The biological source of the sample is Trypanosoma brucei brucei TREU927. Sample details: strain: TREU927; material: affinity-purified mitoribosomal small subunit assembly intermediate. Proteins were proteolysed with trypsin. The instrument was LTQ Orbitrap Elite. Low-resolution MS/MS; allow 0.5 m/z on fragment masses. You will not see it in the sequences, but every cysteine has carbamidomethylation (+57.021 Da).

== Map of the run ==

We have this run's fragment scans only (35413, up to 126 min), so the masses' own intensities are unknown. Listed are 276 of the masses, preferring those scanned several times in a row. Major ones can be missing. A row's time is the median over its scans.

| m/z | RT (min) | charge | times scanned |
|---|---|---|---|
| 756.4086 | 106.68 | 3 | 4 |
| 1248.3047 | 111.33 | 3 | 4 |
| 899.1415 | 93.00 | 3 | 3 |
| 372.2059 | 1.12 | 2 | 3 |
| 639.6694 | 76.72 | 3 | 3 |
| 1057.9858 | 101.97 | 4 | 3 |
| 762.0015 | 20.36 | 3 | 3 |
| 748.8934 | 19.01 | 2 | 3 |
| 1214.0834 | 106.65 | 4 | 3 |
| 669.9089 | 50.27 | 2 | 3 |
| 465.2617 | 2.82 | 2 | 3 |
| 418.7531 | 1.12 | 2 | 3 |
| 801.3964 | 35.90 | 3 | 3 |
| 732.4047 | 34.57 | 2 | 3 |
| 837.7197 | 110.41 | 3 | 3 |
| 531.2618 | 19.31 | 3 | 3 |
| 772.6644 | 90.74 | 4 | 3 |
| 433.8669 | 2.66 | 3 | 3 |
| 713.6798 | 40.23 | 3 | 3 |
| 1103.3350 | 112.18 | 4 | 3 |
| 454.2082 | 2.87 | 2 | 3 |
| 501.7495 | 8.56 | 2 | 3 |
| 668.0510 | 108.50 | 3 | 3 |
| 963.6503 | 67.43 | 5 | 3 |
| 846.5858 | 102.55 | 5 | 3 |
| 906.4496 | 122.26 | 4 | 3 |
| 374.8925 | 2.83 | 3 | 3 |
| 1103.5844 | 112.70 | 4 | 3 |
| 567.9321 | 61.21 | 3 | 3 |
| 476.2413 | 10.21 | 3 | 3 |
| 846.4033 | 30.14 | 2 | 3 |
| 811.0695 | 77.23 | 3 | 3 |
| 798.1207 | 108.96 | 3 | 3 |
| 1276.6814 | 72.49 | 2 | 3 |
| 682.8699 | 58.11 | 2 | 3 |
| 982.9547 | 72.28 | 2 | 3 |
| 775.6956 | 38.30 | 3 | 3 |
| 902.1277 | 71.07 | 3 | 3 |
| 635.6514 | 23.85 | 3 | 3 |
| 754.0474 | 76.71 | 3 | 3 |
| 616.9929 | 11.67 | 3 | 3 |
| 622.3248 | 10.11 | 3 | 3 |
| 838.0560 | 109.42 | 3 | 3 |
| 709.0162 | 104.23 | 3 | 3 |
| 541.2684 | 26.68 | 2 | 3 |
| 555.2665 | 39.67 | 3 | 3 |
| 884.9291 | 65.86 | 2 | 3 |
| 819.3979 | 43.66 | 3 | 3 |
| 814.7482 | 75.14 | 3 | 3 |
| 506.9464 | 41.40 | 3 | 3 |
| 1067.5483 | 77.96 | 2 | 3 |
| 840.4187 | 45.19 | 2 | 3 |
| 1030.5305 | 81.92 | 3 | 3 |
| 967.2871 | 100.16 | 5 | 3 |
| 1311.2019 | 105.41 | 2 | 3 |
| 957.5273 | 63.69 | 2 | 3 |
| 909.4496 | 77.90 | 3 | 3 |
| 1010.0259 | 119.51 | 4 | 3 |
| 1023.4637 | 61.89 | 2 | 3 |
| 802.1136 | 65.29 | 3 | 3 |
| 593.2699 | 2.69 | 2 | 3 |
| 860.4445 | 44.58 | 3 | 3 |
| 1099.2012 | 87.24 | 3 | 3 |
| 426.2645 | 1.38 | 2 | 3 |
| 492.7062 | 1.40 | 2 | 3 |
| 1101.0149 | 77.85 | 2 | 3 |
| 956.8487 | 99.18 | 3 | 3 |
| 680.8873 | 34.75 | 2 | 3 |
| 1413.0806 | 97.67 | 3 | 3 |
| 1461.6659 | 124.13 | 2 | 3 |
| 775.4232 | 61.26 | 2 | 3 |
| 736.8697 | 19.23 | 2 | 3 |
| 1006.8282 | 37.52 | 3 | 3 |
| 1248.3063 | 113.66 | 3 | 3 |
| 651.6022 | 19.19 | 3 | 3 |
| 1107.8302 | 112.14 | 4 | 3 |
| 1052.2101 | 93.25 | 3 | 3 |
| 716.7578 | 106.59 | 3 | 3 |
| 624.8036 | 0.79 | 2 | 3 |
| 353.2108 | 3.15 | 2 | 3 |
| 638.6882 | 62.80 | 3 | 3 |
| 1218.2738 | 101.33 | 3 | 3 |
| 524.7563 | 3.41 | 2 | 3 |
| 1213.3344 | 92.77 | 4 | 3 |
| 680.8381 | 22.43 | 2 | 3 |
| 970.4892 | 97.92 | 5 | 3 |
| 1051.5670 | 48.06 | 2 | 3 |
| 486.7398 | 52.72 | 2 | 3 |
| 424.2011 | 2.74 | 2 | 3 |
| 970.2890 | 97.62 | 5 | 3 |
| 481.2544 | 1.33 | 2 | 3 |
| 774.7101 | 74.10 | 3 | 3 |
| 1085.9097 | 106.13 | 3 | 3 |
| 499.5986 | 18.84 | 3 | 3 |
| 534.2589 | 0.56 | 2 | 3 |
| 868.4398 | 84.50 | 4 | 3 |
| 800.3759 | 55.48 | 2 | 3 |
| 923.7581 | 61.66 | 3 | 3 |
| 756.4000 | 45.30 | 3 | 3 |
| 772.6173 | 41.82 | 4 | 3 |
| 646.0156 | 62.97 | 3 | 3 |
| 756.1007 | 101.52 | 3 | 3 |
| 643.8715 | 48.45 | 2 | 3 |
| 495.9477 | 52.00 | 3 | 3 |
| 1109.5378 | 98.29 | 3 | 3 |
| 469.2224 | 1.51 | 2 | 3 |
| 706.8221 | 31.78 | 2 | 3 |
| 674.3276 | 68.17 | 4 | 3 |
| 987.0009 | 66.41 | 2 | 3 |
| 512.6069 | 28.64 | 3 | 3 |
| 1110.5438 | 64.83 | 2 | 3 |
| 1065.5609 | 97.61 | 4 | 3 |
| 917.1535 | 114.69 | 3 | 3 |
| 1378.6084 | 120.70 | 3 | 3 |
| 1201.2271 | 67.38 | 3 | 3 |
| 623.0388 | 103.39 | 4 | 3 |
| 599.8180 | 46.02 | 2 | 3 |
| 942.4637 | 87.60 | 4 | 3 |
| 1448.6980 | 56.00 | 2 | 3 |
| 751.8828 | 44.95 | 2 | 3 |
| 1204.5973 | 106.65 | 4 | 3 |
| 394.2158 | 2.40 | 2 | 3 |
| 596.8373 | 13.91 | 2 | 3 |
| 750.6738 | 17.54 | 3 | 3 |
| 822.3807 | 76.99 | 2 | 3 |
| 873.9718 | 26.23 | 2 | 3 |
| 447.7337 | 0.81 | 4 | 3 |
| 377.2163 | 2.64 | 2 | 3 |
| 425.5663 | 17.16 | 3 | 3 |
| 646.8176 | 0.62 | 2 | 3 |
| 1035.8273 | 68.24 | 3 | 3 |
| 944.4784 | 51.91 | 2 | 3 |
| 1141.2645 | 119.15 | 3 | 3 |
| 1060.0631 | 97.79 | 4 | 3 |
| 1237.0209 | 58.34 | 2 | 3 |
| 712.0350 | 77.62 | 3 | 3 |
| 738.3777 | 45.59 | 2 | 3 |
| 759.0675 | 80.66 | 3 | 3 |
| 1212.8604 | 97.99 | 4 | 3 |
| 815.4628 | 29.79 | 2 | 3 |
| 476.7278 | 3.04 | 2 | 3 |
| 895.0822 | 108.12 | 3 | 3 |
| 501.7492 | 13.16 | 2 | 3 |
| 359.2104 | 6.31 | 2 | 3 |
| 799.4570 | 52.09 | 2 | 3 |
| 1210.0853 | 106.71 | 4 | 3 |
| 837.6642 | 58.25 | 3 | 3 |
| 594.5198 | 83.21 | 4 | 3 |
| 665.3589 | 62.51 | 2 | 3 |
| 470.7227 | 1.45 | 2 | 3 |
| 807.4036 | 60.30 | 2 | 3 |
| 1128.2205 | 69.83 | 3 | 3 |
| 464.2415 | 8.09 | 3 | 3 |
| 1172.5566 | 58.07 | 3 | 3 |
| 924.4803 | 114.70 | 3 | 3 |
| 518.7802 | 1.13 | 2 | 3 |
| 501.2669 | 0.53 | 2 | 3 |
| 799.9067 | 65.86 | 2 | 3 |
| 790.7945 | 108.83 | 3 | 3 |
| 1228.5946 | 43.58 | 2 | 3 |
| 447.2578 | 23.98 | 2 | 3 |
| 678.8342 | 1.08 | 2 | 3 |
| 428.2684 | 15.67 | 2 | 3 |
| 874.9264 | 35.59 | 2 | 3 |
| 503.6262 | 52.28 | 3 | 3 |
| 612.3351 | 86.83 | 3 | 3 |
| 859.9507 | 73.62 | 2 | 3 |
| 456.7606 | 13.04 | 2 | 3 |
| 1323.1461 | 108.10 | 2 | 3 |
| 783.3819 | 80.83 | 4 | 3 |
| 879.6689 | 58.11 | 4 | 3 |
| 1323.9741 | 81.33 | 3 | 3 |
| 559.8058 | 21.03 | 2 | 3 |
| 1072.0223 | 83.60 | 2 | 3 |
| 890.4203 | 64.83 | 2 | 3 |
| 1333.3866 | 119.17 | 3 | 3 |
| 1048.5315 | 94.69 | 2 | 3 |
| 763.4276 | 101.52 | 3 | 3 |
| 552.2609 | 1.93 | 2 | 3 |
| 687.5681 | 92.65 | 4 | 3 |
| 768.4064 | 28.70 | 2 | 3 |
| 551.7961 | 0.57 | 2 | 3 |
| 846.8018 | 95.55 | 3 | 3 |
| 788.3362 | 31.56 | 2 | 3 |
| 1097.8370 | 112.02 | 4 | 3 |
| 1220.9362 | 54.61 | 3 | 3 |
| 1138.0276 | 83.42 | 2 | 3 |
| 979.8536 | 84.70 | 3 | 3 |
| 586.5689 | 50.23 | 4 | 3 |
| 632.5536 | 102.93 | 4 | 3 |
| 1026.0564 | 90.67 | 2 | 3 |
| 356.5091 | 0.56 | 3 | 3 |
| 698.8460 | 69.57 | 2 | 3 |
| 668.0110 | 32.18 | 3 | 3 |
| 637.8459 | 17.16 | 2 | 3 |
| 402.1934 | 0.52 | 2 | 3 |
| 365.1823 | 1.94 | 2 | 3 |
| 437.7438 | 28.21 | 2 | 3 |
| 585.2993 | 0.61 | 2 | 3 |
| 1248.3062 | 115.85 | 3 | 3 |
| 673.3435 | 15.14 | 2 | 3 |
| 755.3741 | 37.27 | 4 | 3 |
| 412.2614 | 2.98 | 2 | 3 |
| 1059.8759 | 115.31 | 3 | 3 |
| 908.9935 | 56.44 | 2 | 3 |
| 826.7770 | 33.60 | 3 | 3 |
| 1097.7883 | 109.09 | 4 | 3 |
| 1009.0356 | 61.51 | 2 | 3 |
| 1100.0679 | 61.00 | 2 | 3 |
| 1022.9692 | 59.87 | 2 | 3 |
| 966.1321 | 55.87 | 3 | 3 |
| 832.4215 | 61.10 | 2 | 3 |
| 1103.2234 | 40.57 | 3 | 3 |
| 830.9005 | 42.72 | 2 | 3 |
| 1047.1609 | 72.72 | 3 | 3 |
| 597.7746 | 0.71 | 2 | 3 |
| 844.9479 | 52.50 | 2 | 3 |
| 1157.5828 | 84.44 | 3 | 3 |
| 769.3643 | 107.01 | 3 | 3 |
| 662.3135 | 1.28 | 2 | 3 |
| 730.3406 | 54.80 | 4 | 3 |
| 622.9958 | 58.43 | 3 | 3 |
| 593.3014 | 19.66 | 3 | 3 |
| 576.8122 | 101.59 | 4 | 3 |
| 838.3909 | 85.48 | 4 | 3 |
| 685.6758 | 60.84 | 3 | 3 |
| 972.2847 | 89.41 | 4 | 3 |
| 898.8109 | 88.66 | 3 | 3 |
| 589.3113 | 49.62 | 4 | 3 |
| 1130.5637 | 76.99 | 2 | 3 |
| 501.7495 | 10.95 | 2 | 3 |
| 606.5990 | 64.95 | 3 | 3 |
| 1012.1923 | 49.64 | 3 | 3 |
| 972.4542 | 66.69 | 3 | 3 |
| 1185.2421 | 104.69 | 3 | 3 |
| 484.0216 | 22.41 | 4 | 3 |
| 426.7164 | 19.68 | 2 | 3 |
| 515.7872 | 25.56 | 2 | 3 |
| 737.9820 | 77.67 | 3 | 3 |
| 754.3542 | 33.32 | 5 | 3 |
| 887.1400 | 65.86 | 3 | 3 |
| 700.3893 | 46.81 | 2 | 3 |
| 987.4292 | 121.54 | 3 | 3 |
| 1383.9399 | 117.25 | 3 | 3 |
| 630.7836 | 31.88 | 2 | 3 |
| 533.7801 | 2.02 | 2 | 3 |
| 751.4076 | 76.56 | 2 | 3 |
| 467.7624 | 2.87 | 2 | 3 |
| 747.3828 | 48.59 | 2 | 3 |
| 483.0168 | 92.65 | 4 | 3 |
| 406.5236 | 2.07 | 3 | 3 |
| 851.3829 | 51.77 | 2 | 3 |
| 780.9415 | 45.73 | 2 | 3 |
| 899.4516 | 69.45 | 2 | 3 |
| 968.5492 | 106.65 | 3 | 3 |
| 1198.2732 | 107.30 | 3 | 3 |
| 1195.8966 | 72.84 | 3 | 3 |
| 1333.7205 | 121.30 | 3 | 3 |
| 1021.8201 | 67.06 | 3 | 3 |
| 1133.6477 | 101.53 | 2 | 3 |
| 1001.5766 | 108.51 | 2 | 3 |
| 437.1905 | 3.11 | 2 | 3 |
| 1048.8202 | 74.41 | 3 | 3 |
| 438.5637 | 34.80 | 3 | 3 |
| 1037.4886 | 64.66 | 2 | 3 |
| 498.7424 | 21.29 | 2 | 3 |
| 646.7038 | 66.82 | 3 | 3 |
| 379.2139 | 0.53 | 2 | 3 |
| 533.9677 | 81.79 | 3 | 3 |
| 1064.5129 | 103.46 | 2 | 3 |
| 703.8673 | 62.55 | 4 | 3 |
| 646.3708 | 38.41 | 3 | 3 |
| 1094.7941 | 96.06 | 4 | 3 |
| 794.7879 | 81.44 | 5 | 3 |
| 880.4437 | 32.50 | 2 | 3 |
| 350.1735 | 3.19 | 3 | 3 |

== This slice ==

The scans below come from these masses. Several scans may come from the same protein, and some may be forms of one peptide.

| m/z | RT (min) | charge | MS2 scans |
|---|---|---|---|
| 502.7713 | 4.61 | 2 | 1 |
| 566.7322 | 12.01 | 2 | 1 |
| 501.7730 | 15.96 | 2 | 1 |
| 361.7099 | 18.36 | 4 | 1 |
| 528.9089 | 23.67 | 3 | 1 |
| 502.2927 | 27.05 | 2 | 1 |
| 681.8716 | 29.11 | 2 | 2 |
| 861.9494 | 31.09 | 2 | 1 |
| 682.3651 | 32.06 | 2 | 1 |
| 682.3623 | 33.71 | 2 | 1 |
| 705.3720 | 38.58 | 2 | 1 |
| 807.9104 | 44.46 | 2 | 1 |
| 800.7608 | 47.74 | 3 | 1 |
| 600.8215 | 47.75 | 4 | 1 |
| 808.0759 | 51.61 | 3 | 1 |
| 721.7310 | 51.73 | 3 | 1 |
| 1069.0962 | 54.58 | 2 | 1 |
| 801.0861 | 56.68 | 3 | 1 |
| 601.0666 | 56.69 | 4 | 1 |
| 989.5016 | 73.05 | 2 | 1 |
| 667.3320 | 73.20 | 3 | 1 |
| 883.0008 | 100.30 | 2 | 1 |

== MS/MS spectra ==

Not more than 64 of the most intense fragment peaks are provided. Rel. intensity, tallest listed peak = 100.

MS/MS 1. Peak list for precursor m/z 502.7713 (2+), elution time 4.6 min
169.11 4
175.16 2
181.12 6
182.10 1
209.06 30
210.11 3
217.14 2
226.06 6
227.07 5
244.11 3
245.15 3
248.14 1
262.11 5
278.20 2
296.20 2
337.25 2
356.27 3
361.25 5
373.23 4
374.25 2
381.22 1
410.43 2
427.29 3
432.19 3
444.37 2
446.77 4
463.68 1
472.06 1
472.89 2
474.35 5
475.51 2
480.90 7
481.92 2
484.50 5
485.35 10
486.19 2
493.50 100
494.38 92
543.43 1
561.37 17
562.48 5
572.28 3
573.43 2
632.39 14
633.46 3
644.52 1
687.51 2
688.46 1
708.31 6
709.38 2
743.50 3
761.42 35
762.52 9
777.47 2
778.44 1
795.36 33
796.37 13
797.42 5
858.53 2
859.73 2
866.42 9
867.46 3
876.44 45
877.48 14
Hits: {"KDEASLVSR": "99%"}
Identified fragments: 175.16 = y1 +R | 262.11 = y2 +S | 361.25 = y3 +V | 474.35 = y4 +L | 561.37 = y5 +S | 632.39 = y6 +A | 761.42 = y7 +E | 876.44 = y8 +D | 244.11 = b2 +KD | 373.23 = b3 +E | 444.37 = b4 +A | 226.06 = b2-H2O | 356.27 = b3-NH3 | 427.29 = b4-NH3 | 493.50 = p-H2O²⁺ | 475.51 = y4+i | 562.48 = y5+i | 633.46 = y6+i | 762.52 = y7+i | 877.48 = y8+i

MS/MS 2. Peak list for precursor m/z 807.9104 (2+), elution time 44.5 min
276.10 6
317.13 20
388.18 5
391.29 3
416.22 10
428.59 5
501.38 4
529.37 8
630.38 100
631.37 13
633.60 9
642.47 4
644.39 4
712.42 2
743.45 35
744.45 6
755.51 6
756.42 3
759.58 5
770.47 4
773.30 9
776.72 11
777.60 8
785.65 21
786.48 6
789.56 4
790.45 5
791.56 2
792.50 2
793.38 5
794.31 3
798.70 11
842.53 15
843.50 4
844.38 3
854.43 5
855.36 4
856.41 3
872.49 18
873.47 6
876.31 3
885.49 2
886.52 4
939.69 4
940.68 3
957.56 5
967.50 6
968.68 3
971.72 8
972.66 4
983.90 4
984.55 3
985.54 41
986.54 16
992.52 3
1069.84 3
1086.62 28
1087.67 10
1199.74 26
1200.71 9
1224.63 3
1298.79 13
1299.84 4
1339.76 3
Hits: {"CGVVIDEVLPAADTR": "99%"}
Identified fragments: 276.10 = y2 +TR | 391.29 = y3 +D | 630.38 = y6 +PAA | 743.45 = y7 +L | 842.53 = y8 +V | 971.72 = y9 +E | 1086.62 = y10 +D | 1199.74 = y11 +I | 1298.79 = y12 +V | 317.13 = b3 +CGV | 416.22 = b4 +V | 529.37 = b5 +I | 644.39 = b6 +D | 773.30 = b7 +E | 872.49 = b8 +V | 985.54 = b9 +L | 1224.63 = b12 +PAA | 1339.76 = b13 +D | 755.51 = b7-H2O | 854.43 = b8-H2O | 967.50 = b9-H2O | 388.18 = a4 | 501.38 = a5 | 957.56 = a9 | 631.37 = y6+i | 744.45 = y7+i | 756.42 = b7-H2O+i | 843.50 = y8+i | 873.47 = b8+i | 968.68 = b9-H2O+i | 972.66 = y9+i | 986.54 = b9+i | 1087.67 = y10+i | 1200.71 = y11+i | 1299.84 = y12+i

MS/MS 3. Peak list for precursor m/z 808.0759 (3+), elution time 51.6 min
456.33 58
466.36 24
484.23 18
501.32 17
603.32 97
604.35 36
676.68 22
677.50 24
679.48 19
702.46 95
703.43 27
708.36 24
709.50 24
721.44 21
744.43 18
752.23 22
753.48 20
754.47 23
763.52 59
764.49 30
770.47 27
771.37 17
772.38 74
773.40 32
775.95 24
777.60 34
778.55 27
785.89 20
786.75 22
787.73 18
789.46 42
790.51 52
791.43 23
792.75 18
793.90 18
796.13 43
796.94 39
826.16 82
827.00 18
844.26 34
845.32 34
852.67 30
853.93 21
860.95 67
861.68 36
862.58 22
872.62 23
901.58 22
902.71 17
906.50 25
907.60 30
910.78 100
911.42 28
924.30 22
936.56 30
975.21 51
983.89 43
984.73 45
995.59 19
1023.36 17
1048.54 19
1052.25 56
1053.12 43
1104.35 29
Hits: {"DGVKNEEPPPLMENGIVFPSPR": "90%"}
Identified fragments: 456.33 = y4 | 603.32 = y5 +F | 702.46 = y6 +V | 872.62 = y8 +GI | 777.60 = y14²⁺ | 826.16 = y15²⁺ +P | 772.38 = b7 | 775.95 = b14²⁺ | 860.95 = b16²⁺ +GI | 910.78 = b17²⁺ +V | 983.89 = b18²⁺ +F | 754.47 = b7-H2O | 604.35 = y5+i | 703.43 = y6+i | 773.40 = b7+i

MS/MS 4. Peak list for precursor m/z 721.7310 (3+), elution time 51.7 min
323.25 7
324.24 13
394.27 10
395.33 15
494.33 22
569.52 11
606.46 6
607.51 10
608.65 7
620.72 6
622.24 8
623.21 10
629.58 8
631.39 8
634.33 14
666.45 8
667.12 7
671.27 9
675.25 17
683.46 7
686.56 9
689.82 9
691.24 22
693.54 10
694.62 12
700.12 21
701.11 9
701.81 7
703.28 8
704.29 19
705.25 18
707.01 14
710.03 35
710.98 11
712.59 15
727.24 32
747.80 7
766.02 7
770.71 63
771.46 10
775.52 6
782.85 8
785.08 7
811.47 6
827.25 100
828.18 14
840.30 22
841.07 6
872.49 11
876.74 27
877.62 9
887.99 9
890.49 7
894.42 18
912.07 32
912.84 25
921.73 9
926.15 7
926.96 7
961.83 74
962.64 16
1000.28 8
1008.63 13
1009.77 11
Hits: {"QIVAVLSPPHLSSSLGGPEFK": "99%"}
Identified fragments: 634.33 = y6 | 1008.63 = y10 | 727.24 = y14²⁺ | 770.71 = y15²⁺ +S | 827.25 = y16²⁺ +L | 876.74 = y17²⁺ +V | 912.07 = y18²⁺ +A | 961.83 = y19²⁺ +V | 323.25 = b3-H2O | 324.24 = b3-NH3 | 394.27 = b4-H2O | 395.33 = b4-NH3 | 494.33 = b5-NH3 | 606.46 = b6-H2O | 569.52 = b11-H2O²⁺ | 700.12 = b14-H2O²⁺ | 785.08 = b16-H2O²⁺ | 683.46 = a7

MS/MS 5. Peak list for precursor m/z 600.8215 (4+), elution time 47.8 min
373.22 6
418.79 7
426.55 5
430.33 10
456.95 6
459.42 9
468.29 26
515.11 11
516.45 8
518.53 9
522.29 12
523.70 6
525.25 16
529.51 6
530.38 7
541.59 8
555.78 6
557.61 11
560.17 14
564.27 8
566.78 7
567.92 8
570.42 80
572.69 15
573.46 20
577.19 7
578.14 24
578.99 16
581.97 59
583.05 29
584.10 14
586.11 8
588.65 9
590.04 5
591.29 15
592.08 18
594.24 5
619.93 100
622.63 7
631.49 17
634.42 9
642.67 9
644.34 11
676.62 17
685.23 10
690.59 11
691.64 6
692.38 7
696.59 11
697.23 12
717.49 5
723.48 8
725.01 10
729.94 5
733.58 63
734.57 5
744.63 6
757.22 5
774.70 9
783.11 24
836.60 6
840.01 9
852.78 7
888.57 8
Hits: {"IHSNGTLLVNLVGDGINHEELR": "90%"}
Identified fragments: 570.42 = y10²⁺ | 619.93 = y11²⁺ +V | 676.62 = y12²⁺ +L | 733.58 = y13²⁺ +N | 783.11 = y14²⁺ +V | 723.48 = b7 | 836.60 = b8 +L | 468.29 = b9²⁺ +V | 525.25 = b10²⁺ +N | 581.97 = b11²⁺ +L | 631.49 = b12²⁺ or y17³⁺

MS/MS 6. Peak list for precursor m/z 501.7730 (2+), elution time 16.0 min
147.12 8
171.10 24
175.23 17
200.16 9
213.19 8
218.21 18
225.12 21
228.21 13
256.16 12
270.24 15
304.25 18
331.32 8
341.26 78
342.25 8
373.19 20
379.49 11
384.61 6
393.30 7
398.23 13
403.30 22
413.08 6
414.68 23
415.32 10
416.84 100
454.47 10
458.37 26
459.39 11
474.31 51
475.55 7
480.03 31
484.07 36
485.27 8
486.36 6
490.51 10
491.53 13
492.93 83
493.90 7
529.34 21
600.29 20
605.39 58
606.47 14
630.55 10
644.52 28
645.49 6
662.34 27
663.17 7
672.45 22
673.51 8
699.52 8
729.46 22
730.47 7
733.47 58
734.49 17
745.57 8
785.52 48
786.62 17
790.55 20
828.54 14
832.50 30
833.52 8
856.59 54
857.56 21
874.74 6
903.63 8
Hits: {"VAVQMAVER": "99%"}
Identified fragments: 175.23 = y1 +R | 304.25 = y2 +E | 403.30 = y3 +V | 474.31 = y4 +A | 605.39 = y5 +M | 733.47 = y6 +Q | 832.50 = y7 +V | 416.84 = y7²⁺ | 903.63 = y8 +A | 171.10 = b2 +VA | 270.24 = b3 +V | 398.23 = b4 +Q | 529.34 = b5 +M | 600.29 = b6 +A | 699.52 = b7 +V | 828.54 = b8 +E | 492.93 = p-H2O²⁺ | 606.47 = y5+i | 734.49 = y6+i | 833.52 = y7+i

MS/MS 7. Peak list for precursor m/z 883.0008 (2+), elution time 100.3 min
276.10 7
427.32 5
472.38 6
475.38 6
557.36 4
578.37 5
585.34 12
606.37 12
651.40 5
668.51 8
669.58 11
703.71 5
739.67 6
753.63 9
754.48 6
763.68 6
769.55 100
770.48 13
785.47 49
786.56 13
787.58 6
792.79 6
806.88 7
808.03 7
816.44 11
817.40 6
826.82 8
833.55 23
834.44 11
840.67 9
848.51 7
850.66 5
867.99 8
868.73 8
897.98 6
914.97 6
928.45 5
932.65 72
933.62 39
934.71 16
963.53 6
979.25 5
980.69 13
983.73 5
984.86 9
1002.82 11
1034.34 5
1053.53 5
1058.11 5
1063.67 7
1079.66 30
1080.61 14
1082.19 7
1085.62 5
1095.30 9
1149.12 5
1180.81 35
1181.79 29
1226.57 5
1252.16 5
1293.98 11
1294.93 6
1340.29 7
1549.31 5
Hits: {"INPFITFFPWLITR": "90%"}
Identified fragments: 276.10 = y2 +TR | 785.47 = y6 | 932.65 = y7 +F | 1079.66 = y8 +F | 1180.81 = y9 +T | 1293.98 = y10 +I | 769.55 = y12²⁺ +PF | 826.82 = y13²⁺ +N | 472.38 = b4 | 585.34 = b5 +I | 833.55 = b7 +TF | 980.69 = b8 +F | 668.51 = b6-H2O | 669.58 = b6-NH3 | 816.44 = b7-NH3 | 963.53 = b8-NH3 | 557.36 = a5 | 786.56 = y6+i | 817.40 = b7-NH3+i | 834.44 = b7+i | 933.62 = y7+i | 1080.61 = y8+i | 1181.79 = y9+i | 1294.93 = y10+i

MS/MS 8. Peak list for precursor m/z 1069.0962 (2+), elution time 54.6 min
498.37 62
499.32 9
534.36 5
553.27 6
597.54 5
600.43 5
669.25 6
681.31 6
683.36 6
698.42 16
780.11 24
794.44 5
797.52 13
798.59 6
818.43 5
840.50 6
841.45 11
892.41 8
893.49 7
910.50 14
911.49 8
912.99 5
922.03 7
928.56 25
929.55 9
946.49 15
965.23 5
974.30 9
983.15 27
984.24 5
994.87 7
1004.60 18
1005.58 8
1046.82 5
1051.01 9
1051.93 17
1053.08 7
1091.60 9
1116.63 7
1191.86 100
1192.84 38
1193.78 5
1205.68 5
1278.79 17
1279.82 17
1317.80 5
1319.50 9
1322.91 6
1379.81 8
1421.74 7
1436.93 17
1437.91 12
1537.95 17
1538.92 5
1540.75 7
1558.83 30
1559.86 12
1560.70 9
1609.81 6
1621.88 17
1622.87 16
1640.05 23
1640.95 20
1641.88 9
Hits: {"TAPTSAATGTSPPSLVTVPLLR": "99%"}
Identified fragments: 498.37 = y4 | 597.54 = y5 +V | 698.42 = y6 +T | 797.52 = y7 +V | 910.50 = y8 +L | 1191.86 = y11 +PPS | 1278.79 = y12 +S | 1379.81 = y13 +T | 1436.93 = y14 +G | 1537.95 = y15 +T | 840.50 = y17²⁺ +AA | 983.15 = y20²⁺ +PTS | 600.43 = b7 | 946.49 = b11 | 1540.75 = b17 | 974.30 = y20-H2O²⁺ | 683.36 = b8-H2O | 841.45 = b10-H2O | 928.56 = b11-H2O | 1421.74 = b16-H2O | 1621.88 = b18-H2O | 499.32 = y4+i | 798.59 = y7+i | 911.49 = y8+i | 929.55 = b11-H2O+i | 1192.84 = y11+i | 1279.82 = y12+i | 1437.91 = y14+i | 1538.92 = y15+i | 1622.87 = b18-H2O+i

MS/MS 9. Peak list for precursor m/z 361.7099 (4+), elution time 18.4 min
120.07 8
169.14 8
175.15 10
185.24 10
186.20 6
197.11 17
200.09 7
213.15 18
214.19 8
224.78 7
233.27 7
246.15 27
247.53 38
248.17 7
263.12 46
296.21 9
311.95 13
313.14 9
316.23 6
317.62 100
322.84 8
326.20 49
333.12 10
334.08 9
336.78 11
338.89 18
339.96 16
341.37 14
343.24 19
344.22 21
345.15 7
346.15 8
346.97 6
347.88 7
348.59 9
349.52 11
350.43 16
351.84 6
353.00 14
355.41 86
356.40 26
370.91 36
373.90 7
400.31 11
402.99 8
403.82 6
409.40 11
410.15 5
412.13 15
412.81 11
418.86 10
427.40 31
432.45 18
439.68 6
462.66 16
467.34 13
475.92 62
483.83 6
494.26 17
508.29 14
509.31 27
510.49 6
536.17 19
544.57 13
Hits: {"GAHLDPLRPLQAR": "90%"}
Identified fragments: 175.15 = y1 +R | 246.15 = y2 +A | 370.91 = y6²⁺ | 427.40 = y7²⁺ +L | 475.92 = y8²⁺ +P | 317.62 = y8³⁺ | 494.26 = b5 | 296.21 = b6²⁺ +P | 353.00 = b7²⁺ +L | 247.53 = b5²⁺ or y6³⁺

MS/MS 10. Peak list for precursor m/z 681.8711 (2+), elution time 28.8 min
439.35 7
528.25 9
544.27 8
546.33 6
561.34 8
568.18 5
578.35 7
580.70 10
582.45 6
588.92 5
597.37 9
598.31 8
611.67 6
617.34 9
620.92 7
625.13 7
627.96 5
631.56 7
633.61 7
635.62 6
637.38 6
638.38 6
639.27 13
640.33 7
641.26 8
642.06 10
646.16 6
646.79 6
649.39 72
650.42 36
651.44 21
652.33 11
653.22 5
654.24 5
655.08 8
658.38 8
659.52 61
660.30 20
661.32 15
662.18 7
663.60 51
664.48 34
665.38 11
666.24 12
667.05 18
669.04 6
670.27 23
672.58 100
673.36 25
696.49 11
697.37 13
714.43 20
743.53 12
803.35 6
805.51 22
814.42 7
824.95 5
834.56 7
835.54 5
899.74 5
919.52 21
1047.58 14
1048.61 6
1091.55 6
Hits: {"TTLGANGVPITYR": "99%"}
Identified fragments: 439.35 = y3 +TYR | 649.39 = y5 +PI | 805.51 = y7 +GV | 919.52 = y8 +N | 1047.58 = y10 +GA | 714.43 = b8 | 597.37 = b7-H2O | 696.49 = b8-H2O | 697.37 = b8-NH3 | 672.58 = p-H2O²⁺ | 650.42 = y5+i | 1048.61 = y10+i

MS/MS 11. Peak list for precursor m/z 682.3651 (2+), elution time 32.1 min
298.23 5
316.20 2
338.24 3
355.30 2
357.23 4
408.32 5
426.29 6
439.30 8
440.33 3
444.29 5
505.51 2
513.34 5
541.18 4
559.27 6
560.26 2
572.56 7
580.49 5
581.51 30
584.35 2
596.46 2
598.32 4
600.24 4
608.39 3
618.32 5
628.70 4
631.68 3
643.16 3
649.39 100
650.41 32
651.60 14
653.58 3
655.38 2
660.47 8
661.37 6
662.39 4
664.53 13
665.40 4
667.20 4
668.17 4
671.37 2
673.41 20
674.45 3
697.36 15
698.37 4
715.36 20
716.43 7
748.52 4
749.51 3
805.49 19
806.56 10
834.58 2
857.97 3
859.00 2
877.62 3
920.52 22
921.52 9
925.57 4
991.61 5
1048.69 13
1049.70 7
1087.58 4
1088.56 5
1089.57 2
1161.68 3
Against scan 10, this peptide measures about 0.99 Da heavier. The peaks in common include that scan's y3, y5 and y7.
Hits: {"TTLGAN(deam)GVPITYR": "99%"}
Identified fragments: 338.24 = y2 +YR | 439.30 = y3 +T | 649.39 = y5 +PI | 748.52 = y6 +V | 805.49 = y7 +G | 920.52 = y8 +N(deam) | 991.61 = y9 +A | 1048.69 = y10 +G | 581.51 = y11²⁺ +L | 316.20 = b3 +TTL | 444.29 = b5 +GA | 559.27 = b6 +N(deam) | 715.36 = b8 +GV | 925.57 = b10 +PI | 298.23 = b3-H2O | 355.30 = b4-H2O | 426.29 = b5-H2O | 598.32 = b7-H2O | 697.36 = b8-H2O | 673.41 = p-H2O²⁺ | 440.33 = y3+i | 560.26 = b6+i | 650.41 = y5+i | 716.43 = b8+i | 806.56 = y7+i | 921.52 = y8+i | 1049.70 = y10+i

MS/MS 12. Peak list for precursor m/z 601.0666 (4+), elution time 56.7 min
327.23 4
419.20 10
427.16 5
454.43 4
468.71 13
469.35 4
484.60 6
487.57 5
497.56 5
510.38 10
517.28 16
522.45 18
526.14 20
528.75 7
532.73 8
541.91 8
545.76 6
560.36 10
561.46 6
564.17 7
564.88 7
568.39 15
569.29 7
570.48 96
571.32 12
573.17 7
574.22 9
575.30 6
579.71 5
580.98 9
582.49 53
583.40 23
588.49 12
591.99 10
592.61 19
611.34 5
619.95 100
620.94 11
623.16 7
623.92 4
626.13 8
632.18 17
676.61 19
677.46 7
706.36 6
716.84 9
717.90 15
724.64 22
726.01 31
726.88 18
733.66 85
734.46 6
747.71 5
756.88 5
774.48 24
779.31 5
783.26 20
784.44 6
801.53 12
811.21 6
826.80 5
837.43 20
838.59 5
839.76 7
Relative to scan 5, this peptide measures about 0.98 Da heavier. The peaks in common include that scan's y10²⁺, y11²⁺, y12²⁺, y13²⁺ and y14²⁺.
Hits: {"IHSN(deam)GTLLVNLVGDGINHEELR": "80%"}
Identified fragments: 570.48 = y10²⁺ | 619.95 = y11²⁺ +V | 676.61 = y12²⁺ +L | 733.66 = y13²⁺ +N | 783.26 = y14²⁺ +V | 560.36 = y15³⁺ +L | 510.38 = b5 | 837.43 = b8 +TLL | 526.14 = b10²⁺ +VN | 582.49 = b11²⁺ +L | 632.18 = b12²⁺ +V | 717.90 = b14²⁺ or y20³⁺ | 724.64 = b7 or y13-H2O²⁺ | 838.59 = b8+i

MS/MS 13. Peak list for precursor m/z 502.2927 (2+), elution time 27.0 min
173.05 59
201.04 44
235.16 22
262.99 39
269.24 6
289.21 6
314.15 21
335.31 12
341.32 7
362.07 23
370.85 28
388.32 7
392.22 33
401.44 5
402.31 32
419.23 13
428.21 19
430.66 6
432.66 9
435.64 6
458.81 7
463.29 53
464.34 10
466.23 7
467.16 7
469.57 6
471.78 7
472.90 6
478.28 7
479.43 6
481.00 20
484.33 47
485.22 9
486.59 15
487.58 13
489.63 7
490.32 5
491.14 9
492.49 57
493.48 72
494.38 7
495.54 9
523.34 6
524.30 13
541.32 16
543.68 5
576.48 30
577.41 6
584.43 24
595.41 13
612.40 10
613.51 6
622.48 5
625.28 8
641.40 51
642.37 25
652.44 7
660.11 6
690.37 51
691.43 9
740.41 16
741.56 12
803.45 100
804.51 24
Hits: {"SLLNLAGSTK": "99%"}
Identified fragments: 335.31 = y3 +STK | 392.22 = y4 +G | 463.29 = y5 +A | 576.48 = y6 +L | 690.37 = y7 +N | 803.45 = y8 +L | 402.31 = y8²⁺ | 458.81 = y9²⁺ +L | 201.04 = b2 +SL | 314.15 = b3 +L | 428.21 = b4 +N | 541.32 = b5 +L | 612.40 = b6 +A | 523.34 = b5-H2O | 524.30 = b5-NH3 | 595.41 = b6-NH3 | 652.44 = b7-NH3 | 173.05 = a2 | 493.48 = p-H2O²⁺ | 464.34 = y5+i | 577.41 = y6+i | 691.43 = y7+i | 804.51 = y8+i

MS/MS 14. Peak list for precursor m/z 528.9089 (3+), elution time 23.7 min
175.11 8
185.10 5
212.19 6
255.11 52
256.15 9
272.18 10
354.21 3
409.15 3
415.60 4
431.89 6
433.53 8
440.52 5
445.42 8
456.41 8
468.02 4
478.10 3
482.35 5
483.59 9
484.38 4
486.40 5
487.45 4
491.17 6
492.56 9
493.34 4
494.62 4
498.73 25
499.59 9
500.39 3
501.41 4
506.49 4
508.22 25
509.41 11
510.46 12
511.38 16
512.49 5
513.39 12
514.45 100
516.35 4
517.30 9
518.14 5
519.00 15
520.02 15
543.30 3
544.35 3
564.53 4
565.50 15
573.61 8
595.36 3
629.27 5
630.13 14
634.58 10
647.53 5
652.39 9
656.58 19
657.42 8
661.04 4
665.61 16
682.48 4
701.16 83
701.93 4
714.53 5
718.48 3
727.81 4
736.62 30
Hits: no peptide assigned

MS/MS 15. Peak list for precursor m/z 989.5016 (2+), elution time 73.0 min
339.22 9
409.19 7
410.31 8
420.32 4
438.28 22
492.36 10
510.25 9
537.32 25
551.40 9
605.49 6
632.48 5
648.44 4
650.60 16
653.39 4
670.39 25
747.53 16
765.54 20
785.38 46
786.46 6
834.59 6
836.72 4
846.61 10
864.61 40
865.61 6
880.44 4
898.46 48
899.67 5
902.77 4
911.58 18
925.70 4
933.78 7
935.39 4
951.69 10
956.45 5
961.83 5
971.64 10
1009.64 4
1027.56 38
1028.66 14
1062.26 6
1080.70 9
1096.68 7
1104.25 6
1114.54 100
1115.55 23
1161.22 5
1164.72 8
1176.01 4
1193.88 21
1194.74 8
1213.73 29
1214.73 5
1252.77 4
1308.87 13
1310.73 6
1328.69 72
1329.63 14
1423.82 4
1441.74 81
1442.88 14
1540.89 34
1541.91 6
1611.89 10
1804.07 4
Hits: {"VGPLAVLDVSELDCTFSR": "99%"}
Identified fragments: 409.19 = y3 +FSR | 510.25 = y4 +T | 670.39 = y5 +C | 785.38 = y6 +D | 898.46 = y7 +L | 1027.56 = y8 +E | 1114.54 = y9 +S | 1213.73 = y10 +V | 1328.69 = y11 +D | 1441.74 = y12 +L | 1540.89 = y13 +V | 1611.89 = y14 +A | 911.58 = y16²⁺ +PL | 438.28 = b5 | 537.32 = b6 +V | 650.60 = b7 +L | 765.54 = b8 +D | 864.61 = b9 +V | 951.69 = b10 +S | 1080.70 = b11 +E | 1193.88 = b12 +L | 1308.87 = b13 +D | 492.36 = y4-H2O | 653.39 = y5-NH3 | 880.44 = y7-H2O | 1009.64 = y8-H2O | 1096.68 = y9-H2O | 1310.73 = y11-H2O | 1423.82 = y12-H2O | 420.32 = b5-H2O | 632.48 = b7-H2O | 747.53 = b8-H2O | 846.61 = b9-H2O | 339.22 = a4 | 410.31 = a5 | 786.46 = y6+i | 865.61 = b9+i | 1028.66 = y8+i | 1115.55 = y9+i | 1194.74 = b12+i | 1214.73 = y10+i | 1329.63 = y11+i | 1442.88 = y12+i

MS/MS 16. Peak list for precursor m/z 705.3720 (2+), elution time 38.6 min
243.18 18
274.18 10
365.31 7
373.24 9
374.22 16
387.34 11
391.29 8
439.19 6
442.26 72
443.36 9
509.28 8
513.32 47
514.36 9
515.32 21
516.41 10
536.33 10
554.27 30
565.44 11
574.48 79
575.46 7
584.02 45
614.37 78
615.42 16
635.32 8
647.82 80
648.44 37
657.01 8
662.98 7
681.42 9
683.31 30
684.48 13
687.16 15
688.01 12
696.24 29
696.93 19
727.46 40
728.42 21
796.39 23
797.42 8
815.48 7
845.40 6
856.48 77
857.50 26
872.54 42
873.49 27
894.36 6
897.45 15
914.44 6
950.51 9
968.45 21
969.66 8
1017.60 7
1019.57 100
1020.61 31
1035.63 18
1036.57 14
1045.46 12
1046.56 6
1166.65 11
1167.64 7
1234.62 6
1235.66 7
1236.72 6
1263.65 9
Hits: {"LEMYGSNVQLVR with an M+1 precursor": "99%"}
Identified fragments: 274.18 = y2 +VR | 387.34 = y3 +L | 515.32 = y4 +Q | 614.37 = y5 +V | 728.42 = y6 +N | 815.48 = y7 +S | 872.54 = y8 +G | 1035.63 = y9 +Y | 1166.65 = y10 +M | 584.02 = y10²⁺ | 648.44 = y11²⁺ +E | 243.18 = b2 +LE | 374.22 = b3 +M | 681.42 = b6 +YGS | 894.36 = b8 +NV | 1234.62 = b11 +QLV | 1017.60 = y9-H2O | 509.28 = a4 | 516.41 = y4+i | 615.42 = y5+i | 873.49 = y8+i | 1036.57 = y9+i | 1167.64 = y10+i

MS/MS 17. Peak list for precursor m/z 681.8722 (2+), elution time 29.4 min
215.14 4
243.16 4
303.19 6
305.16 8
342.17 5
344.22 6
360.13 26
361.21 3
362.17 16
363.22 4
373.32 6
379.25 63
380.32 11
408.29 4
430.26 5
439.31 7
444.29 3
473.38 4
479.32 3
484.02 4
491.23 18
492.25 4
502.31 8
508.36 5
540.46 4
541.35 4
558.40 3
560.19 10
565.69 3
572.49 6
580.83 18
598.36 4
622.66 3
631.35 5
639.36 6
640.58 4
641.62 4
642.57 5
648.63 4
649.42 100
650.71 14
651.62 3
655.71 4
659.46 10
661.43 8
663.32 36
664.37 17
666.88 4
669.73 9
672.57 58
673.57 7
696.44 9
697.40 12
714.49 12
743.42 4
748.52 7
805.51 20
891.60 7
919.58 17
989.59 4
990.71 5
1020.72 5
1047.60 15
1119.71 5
The same precursor as scan 10. Recurring here: that scan's b8, y3, y5, y7, y8 and y10.
Hits: {"TTLGANGVPITYR": "99%"}
Identified fragments: 439.31 = y3 +TYR | 649.42 = y5 +PI | 748.52 = y6 +V | 805.51 = y7 +G | 919.58 = y8 +N | 990.71 = y9 +A | 1047.60 = y10 +G | 580.83 = y11²⁺ +L | 373.32 = b4 | 444.29 = b5 +A | 558.40 = b6 +N | 714.49 = b8 +GV | 541.35 = b6-NH3 | 598.36 = b7-NH3 | 696.44 = b8-H2O | 697.40 = b8-NH3 | 672.57 = p-H2O²⁺

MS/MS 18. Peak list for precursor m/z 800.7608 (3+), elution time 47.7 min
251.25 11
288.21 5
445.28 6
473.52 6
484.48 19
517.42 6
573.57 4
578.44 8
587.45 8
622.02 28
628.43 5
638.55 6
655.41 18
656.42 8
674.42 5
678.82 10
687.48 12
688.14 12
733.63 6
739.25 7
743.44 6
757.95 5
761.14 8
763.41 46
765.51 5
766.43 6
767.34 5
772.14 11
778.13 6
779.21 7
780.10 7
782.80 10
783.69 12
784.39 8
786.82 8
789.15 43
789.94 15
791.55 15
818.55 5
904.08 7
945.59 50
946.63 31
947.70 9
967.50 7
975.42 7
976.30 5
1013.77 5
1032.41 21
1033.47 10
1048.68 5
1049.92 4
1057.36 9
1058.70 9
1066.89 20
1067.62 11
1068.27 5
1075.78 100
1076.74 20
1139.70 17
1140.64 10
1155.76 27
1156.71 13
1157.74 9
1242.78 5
Hits: {"IHSNGTLLVNLVGDGINHEELR": "90%"}
Identified fragments: 288.21 = y2 +LR | 967.50 = y8 | 484.48 = y8²⁺ | 1139.70 = y10 +GD | 733.63 = y13²⁺ +NLV | 782.80 = y14²⁺ +V | 1075.78 = y20²⁺ | 763.41 = y21³⁺ +H | 251.25 = b2 +IH | 1057.36 = b20²⁺ | 818.55 = b8-H2O | 1032.41 = y19²⁺ or b10-NH3 | 1140.64 = y10+i

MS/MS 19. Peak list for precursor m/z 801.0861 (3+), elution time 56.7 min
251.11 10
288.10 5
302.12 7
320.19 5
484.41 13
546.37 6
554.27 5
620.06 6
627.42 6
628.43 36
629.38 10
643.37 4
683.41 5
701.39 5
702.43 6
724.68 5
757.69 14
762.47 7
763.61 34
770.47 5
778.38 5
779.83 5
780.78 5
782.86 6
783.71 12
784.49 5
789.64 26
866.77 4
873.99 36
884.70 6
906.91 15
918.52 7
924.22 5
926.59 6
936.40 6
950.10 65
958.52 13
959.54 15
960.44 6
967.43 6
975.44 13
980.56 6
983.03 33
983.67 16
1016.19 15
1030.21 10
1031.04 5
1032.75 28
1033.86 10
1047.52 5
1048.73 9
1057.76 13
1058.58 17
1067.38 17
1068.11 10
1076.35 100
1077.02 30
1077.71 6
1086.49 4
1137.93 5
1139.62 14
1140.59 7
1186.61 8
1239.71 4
Compared with scan 18, this peptide measures about 0.98 Da heavier. Shared peaks include scan 18's b2, b20²⁺, y2, y8, y8²⁺, y10, y14²⁺ and y21³⁺.
Hits: {"IHSN(deam)GTLLVNLVGDGINHEELR": "80%"}
Identified fragments: 288.10 = y2 +LR | 546.37 = y4 +EE | 683.41 = y5 +H | 967.43 = y8 +GIN | 484.41 = y8²⁺ | 1139.62 = y10 +GD | 620.06 = y11²⁺ +V | 782.86 = y14²⁺ +VNL | 975.44 = y18²⁺ | 1032.75 = y19²⁺ +N(deam) | 1076.35 = y20²⁺ +S | 763.61 = y21³⁺ +H | 251.11 = b2 +IH | 936.40 = b9 | 1057.76 = b20²⁺ | 320.19 = b3-H2O | 918.52 = b9-H2O | 1048.73 = b20-H2O²⁺ | 1140.59 = y10+i

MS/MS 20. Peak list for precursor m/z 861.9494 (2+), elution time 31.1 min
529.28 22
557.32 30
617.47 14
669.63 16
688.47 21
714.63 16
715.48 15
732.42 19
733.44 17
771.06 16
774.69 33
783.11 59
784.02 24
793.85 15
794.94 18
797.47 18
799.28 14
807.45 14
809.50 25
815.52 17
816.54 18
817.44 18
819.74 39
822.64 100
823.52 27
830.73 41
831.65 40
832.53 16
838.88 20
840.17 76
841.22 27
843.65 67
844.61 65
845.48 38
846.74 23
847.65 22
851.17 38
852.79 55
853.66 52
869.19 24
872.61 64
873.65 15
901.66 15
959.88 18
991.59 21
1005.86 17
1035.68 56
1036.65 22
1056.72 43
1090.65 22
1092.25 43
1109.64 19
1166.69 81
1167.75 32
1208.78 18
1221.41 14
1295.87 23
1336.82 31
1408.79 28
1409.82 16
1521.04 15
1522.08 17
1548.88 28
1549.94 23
Hits: {"GTRLEMYGSNVQLVR": "99%"}
Identified fragments: 815.52 = y7 | 872.61 = y8 +G | 1035.68 = y9 +Y | 1166.69 = y10 +M | 1295.87 = y11 +E | 1408.79 = y12 +L | 783.11 = y13²⁺ +R | 557.32 = b5 | 688.47 = b6 +M | 1109.64 = b10 | 1208.78 = b11 +V | 1336.82 = b12 +Q | 1548.88 = b14 +LV | 852.79 = p-H2O²⁺ | 873.65 = y8+i | 1036.65 = y9+i | 1167.75 = y10+i | 1409.82 = y12+i | 1549.94 = b14+i

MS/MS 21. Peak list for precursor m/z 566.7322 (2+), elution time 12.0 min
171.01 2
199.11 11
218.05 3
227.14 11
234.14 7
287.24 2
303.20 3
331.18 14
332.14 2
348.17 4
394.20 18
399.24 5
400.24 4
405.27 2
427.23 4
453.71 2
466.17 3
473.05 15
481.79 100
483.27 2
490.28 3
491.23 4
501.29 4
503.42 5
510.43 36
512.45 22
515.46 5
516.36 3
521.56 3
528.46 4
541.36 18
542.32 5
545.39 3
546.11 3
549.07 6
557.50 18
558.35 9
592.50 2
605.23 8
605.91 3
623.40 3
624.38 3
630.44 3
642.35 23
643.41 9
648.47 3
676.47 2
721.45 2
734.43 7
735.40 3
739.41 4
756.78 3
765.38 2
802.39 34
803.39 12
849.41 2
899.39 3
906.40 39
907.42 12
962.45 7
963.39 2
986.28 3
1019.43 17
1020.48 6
Hits: {"LGCCTFCSK": "99%"}
Identified fragments: 234.14 = y2 +SK | 394.20 = y3 +C | 541.36 = y4 +F | 642.35 = y5 +T | 802.39 = y6 +C | 962.45 = y7 +C | 481.79 = y7²⁺ | 1019.43 = y8 +G | 510.43 = y8²⁺ | 331.18 = b3 +LGC | 491.23 = b4 +C | 739.41 = b6 +TF | 899.39 = b7 +C | 624.38 = y5-H2O | 303.20 = a3 | 542.32 = y4+i | 643.41 = y5+i | 803.39 = y6+i | 963.39 = y7+i | 1020.48 = y8+i

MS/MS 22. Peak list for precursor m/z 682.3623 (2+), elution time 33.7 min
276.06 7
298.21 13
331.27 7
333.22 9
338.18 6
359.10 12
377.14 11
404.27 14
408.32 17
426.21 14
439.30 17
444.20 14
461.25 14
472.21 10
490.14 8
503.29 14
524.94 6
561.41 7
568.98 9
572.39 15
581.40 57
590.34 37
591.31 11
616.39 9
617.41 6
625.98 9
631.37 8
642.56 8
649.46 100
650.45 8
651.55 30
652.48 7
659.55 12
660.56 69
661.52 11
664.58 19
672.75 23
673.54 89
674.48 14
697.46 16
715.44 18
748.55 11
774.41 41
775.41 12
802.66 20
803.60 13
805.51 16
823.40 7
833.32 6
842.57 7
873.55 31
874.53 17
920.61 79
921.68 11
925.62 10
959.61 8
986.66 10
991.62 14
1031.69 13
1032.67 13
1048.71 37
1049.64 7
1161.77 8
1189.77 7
Same precursor as scan 11, but 2 min later. The peaks in common include that scan's y3, y5, y6, y7, y8, y9, y10 and y11²⁺.
Hits: {"TTLGAN(deam)GVPITYR": "99%"}
Identified fragments: 338.18 = y2 +YR | 439.30 = y3 +T | 649.46 = y5 +PI | 748.55 = y6 +V | 805.51 = y7 +G | 920.61 = y8 +N(deam) | 991.62 = y9 +A | 1048.71 = y10 +G | 524.94 = y10²⁺ | 1161.77 = y11 +L | 581.40 = y11²⁺ | 444.20 = b5 | 616.39 = b7 +N(deam)G | 715.44 = b8 +V | 925.62 = b10 +PI | 1189.77 = b12 +TY | 631.37 = y5-H2O | 298.21 = b3-H2O | 426.21 = b5-H2O | 697.46 = b8-H2O | 673.54 = p-H2O²⁺ | 650.45 = y5+i | 921.68 = y8+i | 1049.64 = y10+i

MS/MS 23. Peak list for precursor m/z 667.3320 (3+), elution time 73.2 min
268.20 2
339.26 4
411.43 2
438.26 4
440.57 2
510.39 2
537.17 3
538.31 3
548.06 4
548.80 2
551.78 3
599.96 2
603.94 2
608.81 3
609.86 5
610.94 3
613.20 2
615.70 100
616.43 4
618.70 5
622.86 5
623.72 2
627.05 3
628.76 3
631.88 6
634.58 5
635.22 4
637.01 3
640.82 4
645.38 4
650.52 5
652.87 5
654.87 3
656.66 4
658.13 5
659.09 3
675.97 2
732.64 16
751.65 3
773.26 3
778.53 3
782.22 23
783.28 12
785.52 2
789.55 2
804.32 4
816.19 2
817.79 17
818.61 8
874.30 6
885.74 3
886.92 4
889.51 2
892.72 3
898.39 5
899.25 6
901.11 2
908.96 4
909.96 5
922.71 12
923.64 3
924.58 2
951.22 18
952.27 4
Against scan 15, this peptide measures about 21.99 Da heavier. Shared peaks include that scan's b5, b7, y4 and y7. Moved by the same mass, divided by the ion's charge: scan 15's y16²⁺ to 922.71.
Hits: {"VGPLAVLDVSELDCTFSR + a sodium ion in place of a proton (+21.982 Da) (site open)": "90%"}
Identified fragments: 510.39 = y4 | 898.39 = y7 +LDC | 732.64 = y12²⁺ | 782.22 = y13²⁺ +V | 817.79 = y14²⁺ +A | 922.71 = y16²⁺ +PL | 951.22 = y17²⁺ +G | 438.26 = b5 | 650.52 = b7 +VL

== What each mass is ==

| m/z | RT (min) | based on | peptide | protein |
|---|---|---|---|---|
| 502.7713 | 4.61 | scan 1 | KDEASLVSR | Uncharacterized protein (Q38C38) |
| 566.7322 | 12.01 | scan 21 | LGCCTFCSK | Uncharacterized protein (Q38C38) |
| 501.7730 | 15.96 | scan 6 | VAVQMAVER | Uncharacterized protein (Q38C38) |
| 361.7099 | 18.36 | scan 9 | GAHLDPLRPLQAR | Uncharacterized protein (Q38C38) |
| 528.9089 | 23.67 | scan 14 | unassigned | - |
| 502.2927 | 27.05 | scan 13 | SLLNLAGSTK | Uncharacterized protein (Q38C76) |
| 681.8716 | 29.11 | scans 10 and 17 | TTLGANGVPITYR | Uncharacterized protein (Q381T7) |
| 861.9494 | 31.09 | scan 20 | GTRLEMYGSNVQLVR | Uncharacterized protein (Q38C38) |
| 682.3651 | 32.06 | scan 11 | TTLGAN(deam)GVPITYR | Uncharacterized protein (Q381T7) |
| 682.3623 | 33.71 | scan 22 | TTLGAN(deam)GVPITYR | Uncharacterized protein (Q381T7) |
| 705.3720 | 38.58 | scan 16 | LEMYGSNVQLVR with an M+1 precursor | Uncharacterized protein (Q38C38) |
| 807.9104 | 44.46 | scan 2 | CGVVIDEVLPAADTR | Uncharacterized protein (Q38C38) |
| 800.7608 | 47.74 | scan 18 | IHSNGTLLVNLVGDGINHEELR | Uncharacterized protein (Q38C38) |
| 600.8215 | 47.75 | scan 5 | IHSNGTLLVNLVGDGINHEELR | Uncharacterized protein (Q38C38) |
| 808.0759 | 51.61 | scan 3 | DGVKNEEPPPLMENGIVFPSPR | Uncharacterized protein (Q38C38) |
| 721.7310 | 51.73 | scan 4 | QIVAVLSPPHLSSSLGGPEFK | Uncharacterized protein (Q38C38) |
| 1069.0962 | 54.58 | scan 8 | TAPTSAATGTSPPSLVTVPLLR | Uncharacterized protein (Q38C38) |
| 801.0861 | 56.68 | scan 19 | IHSN(deam)GTLLVNLVGDGINHEELR (uncertain) | Uncharacterized protein (Q38C38), if the peptide is right |
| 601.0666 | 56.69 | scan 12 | IHSN(deam)GTLLVNLVGDGINHEELR (uncertain) | Uncharacterized protein (Q38C38), if the peptide is right |
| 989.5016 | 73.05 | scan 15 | VGPLAVLDVSELDCTFSR | Uncharacterized protein (Q38C38) |
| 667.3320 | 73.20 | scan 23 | VGPLAVLDVSELDCTFSR + a sodium ion in place of a proton (+21.982 Da) (site open) | Uncharacterized protein (Q38C38) |
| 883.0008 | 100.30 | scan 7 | INPFITFFPWLITR | Uncharacterized protein (Q38C76) |

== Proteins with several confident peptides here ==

- Scans 1, 2, 3, 4, 5, 6, 8, 9, 15, 16, 18, 20, 21 and 23: 12 peptides of Uncharacterized protein (Tb10.70.5720, Q38C38). These scans cover residues 19-40, 74-88, 125-145, 176-197, 231-257, 297-309, 313-321, 333-341, 349-370 and 387-401 of its 412 residues. Scans 12 and 19 may belong here too.
- Scans 7 and 13: 2 peptides of Uncharacterized protein (Tb10.70.6260, Q38C76). These scans cover residues 167-180 and 210-219 of its 295 residues.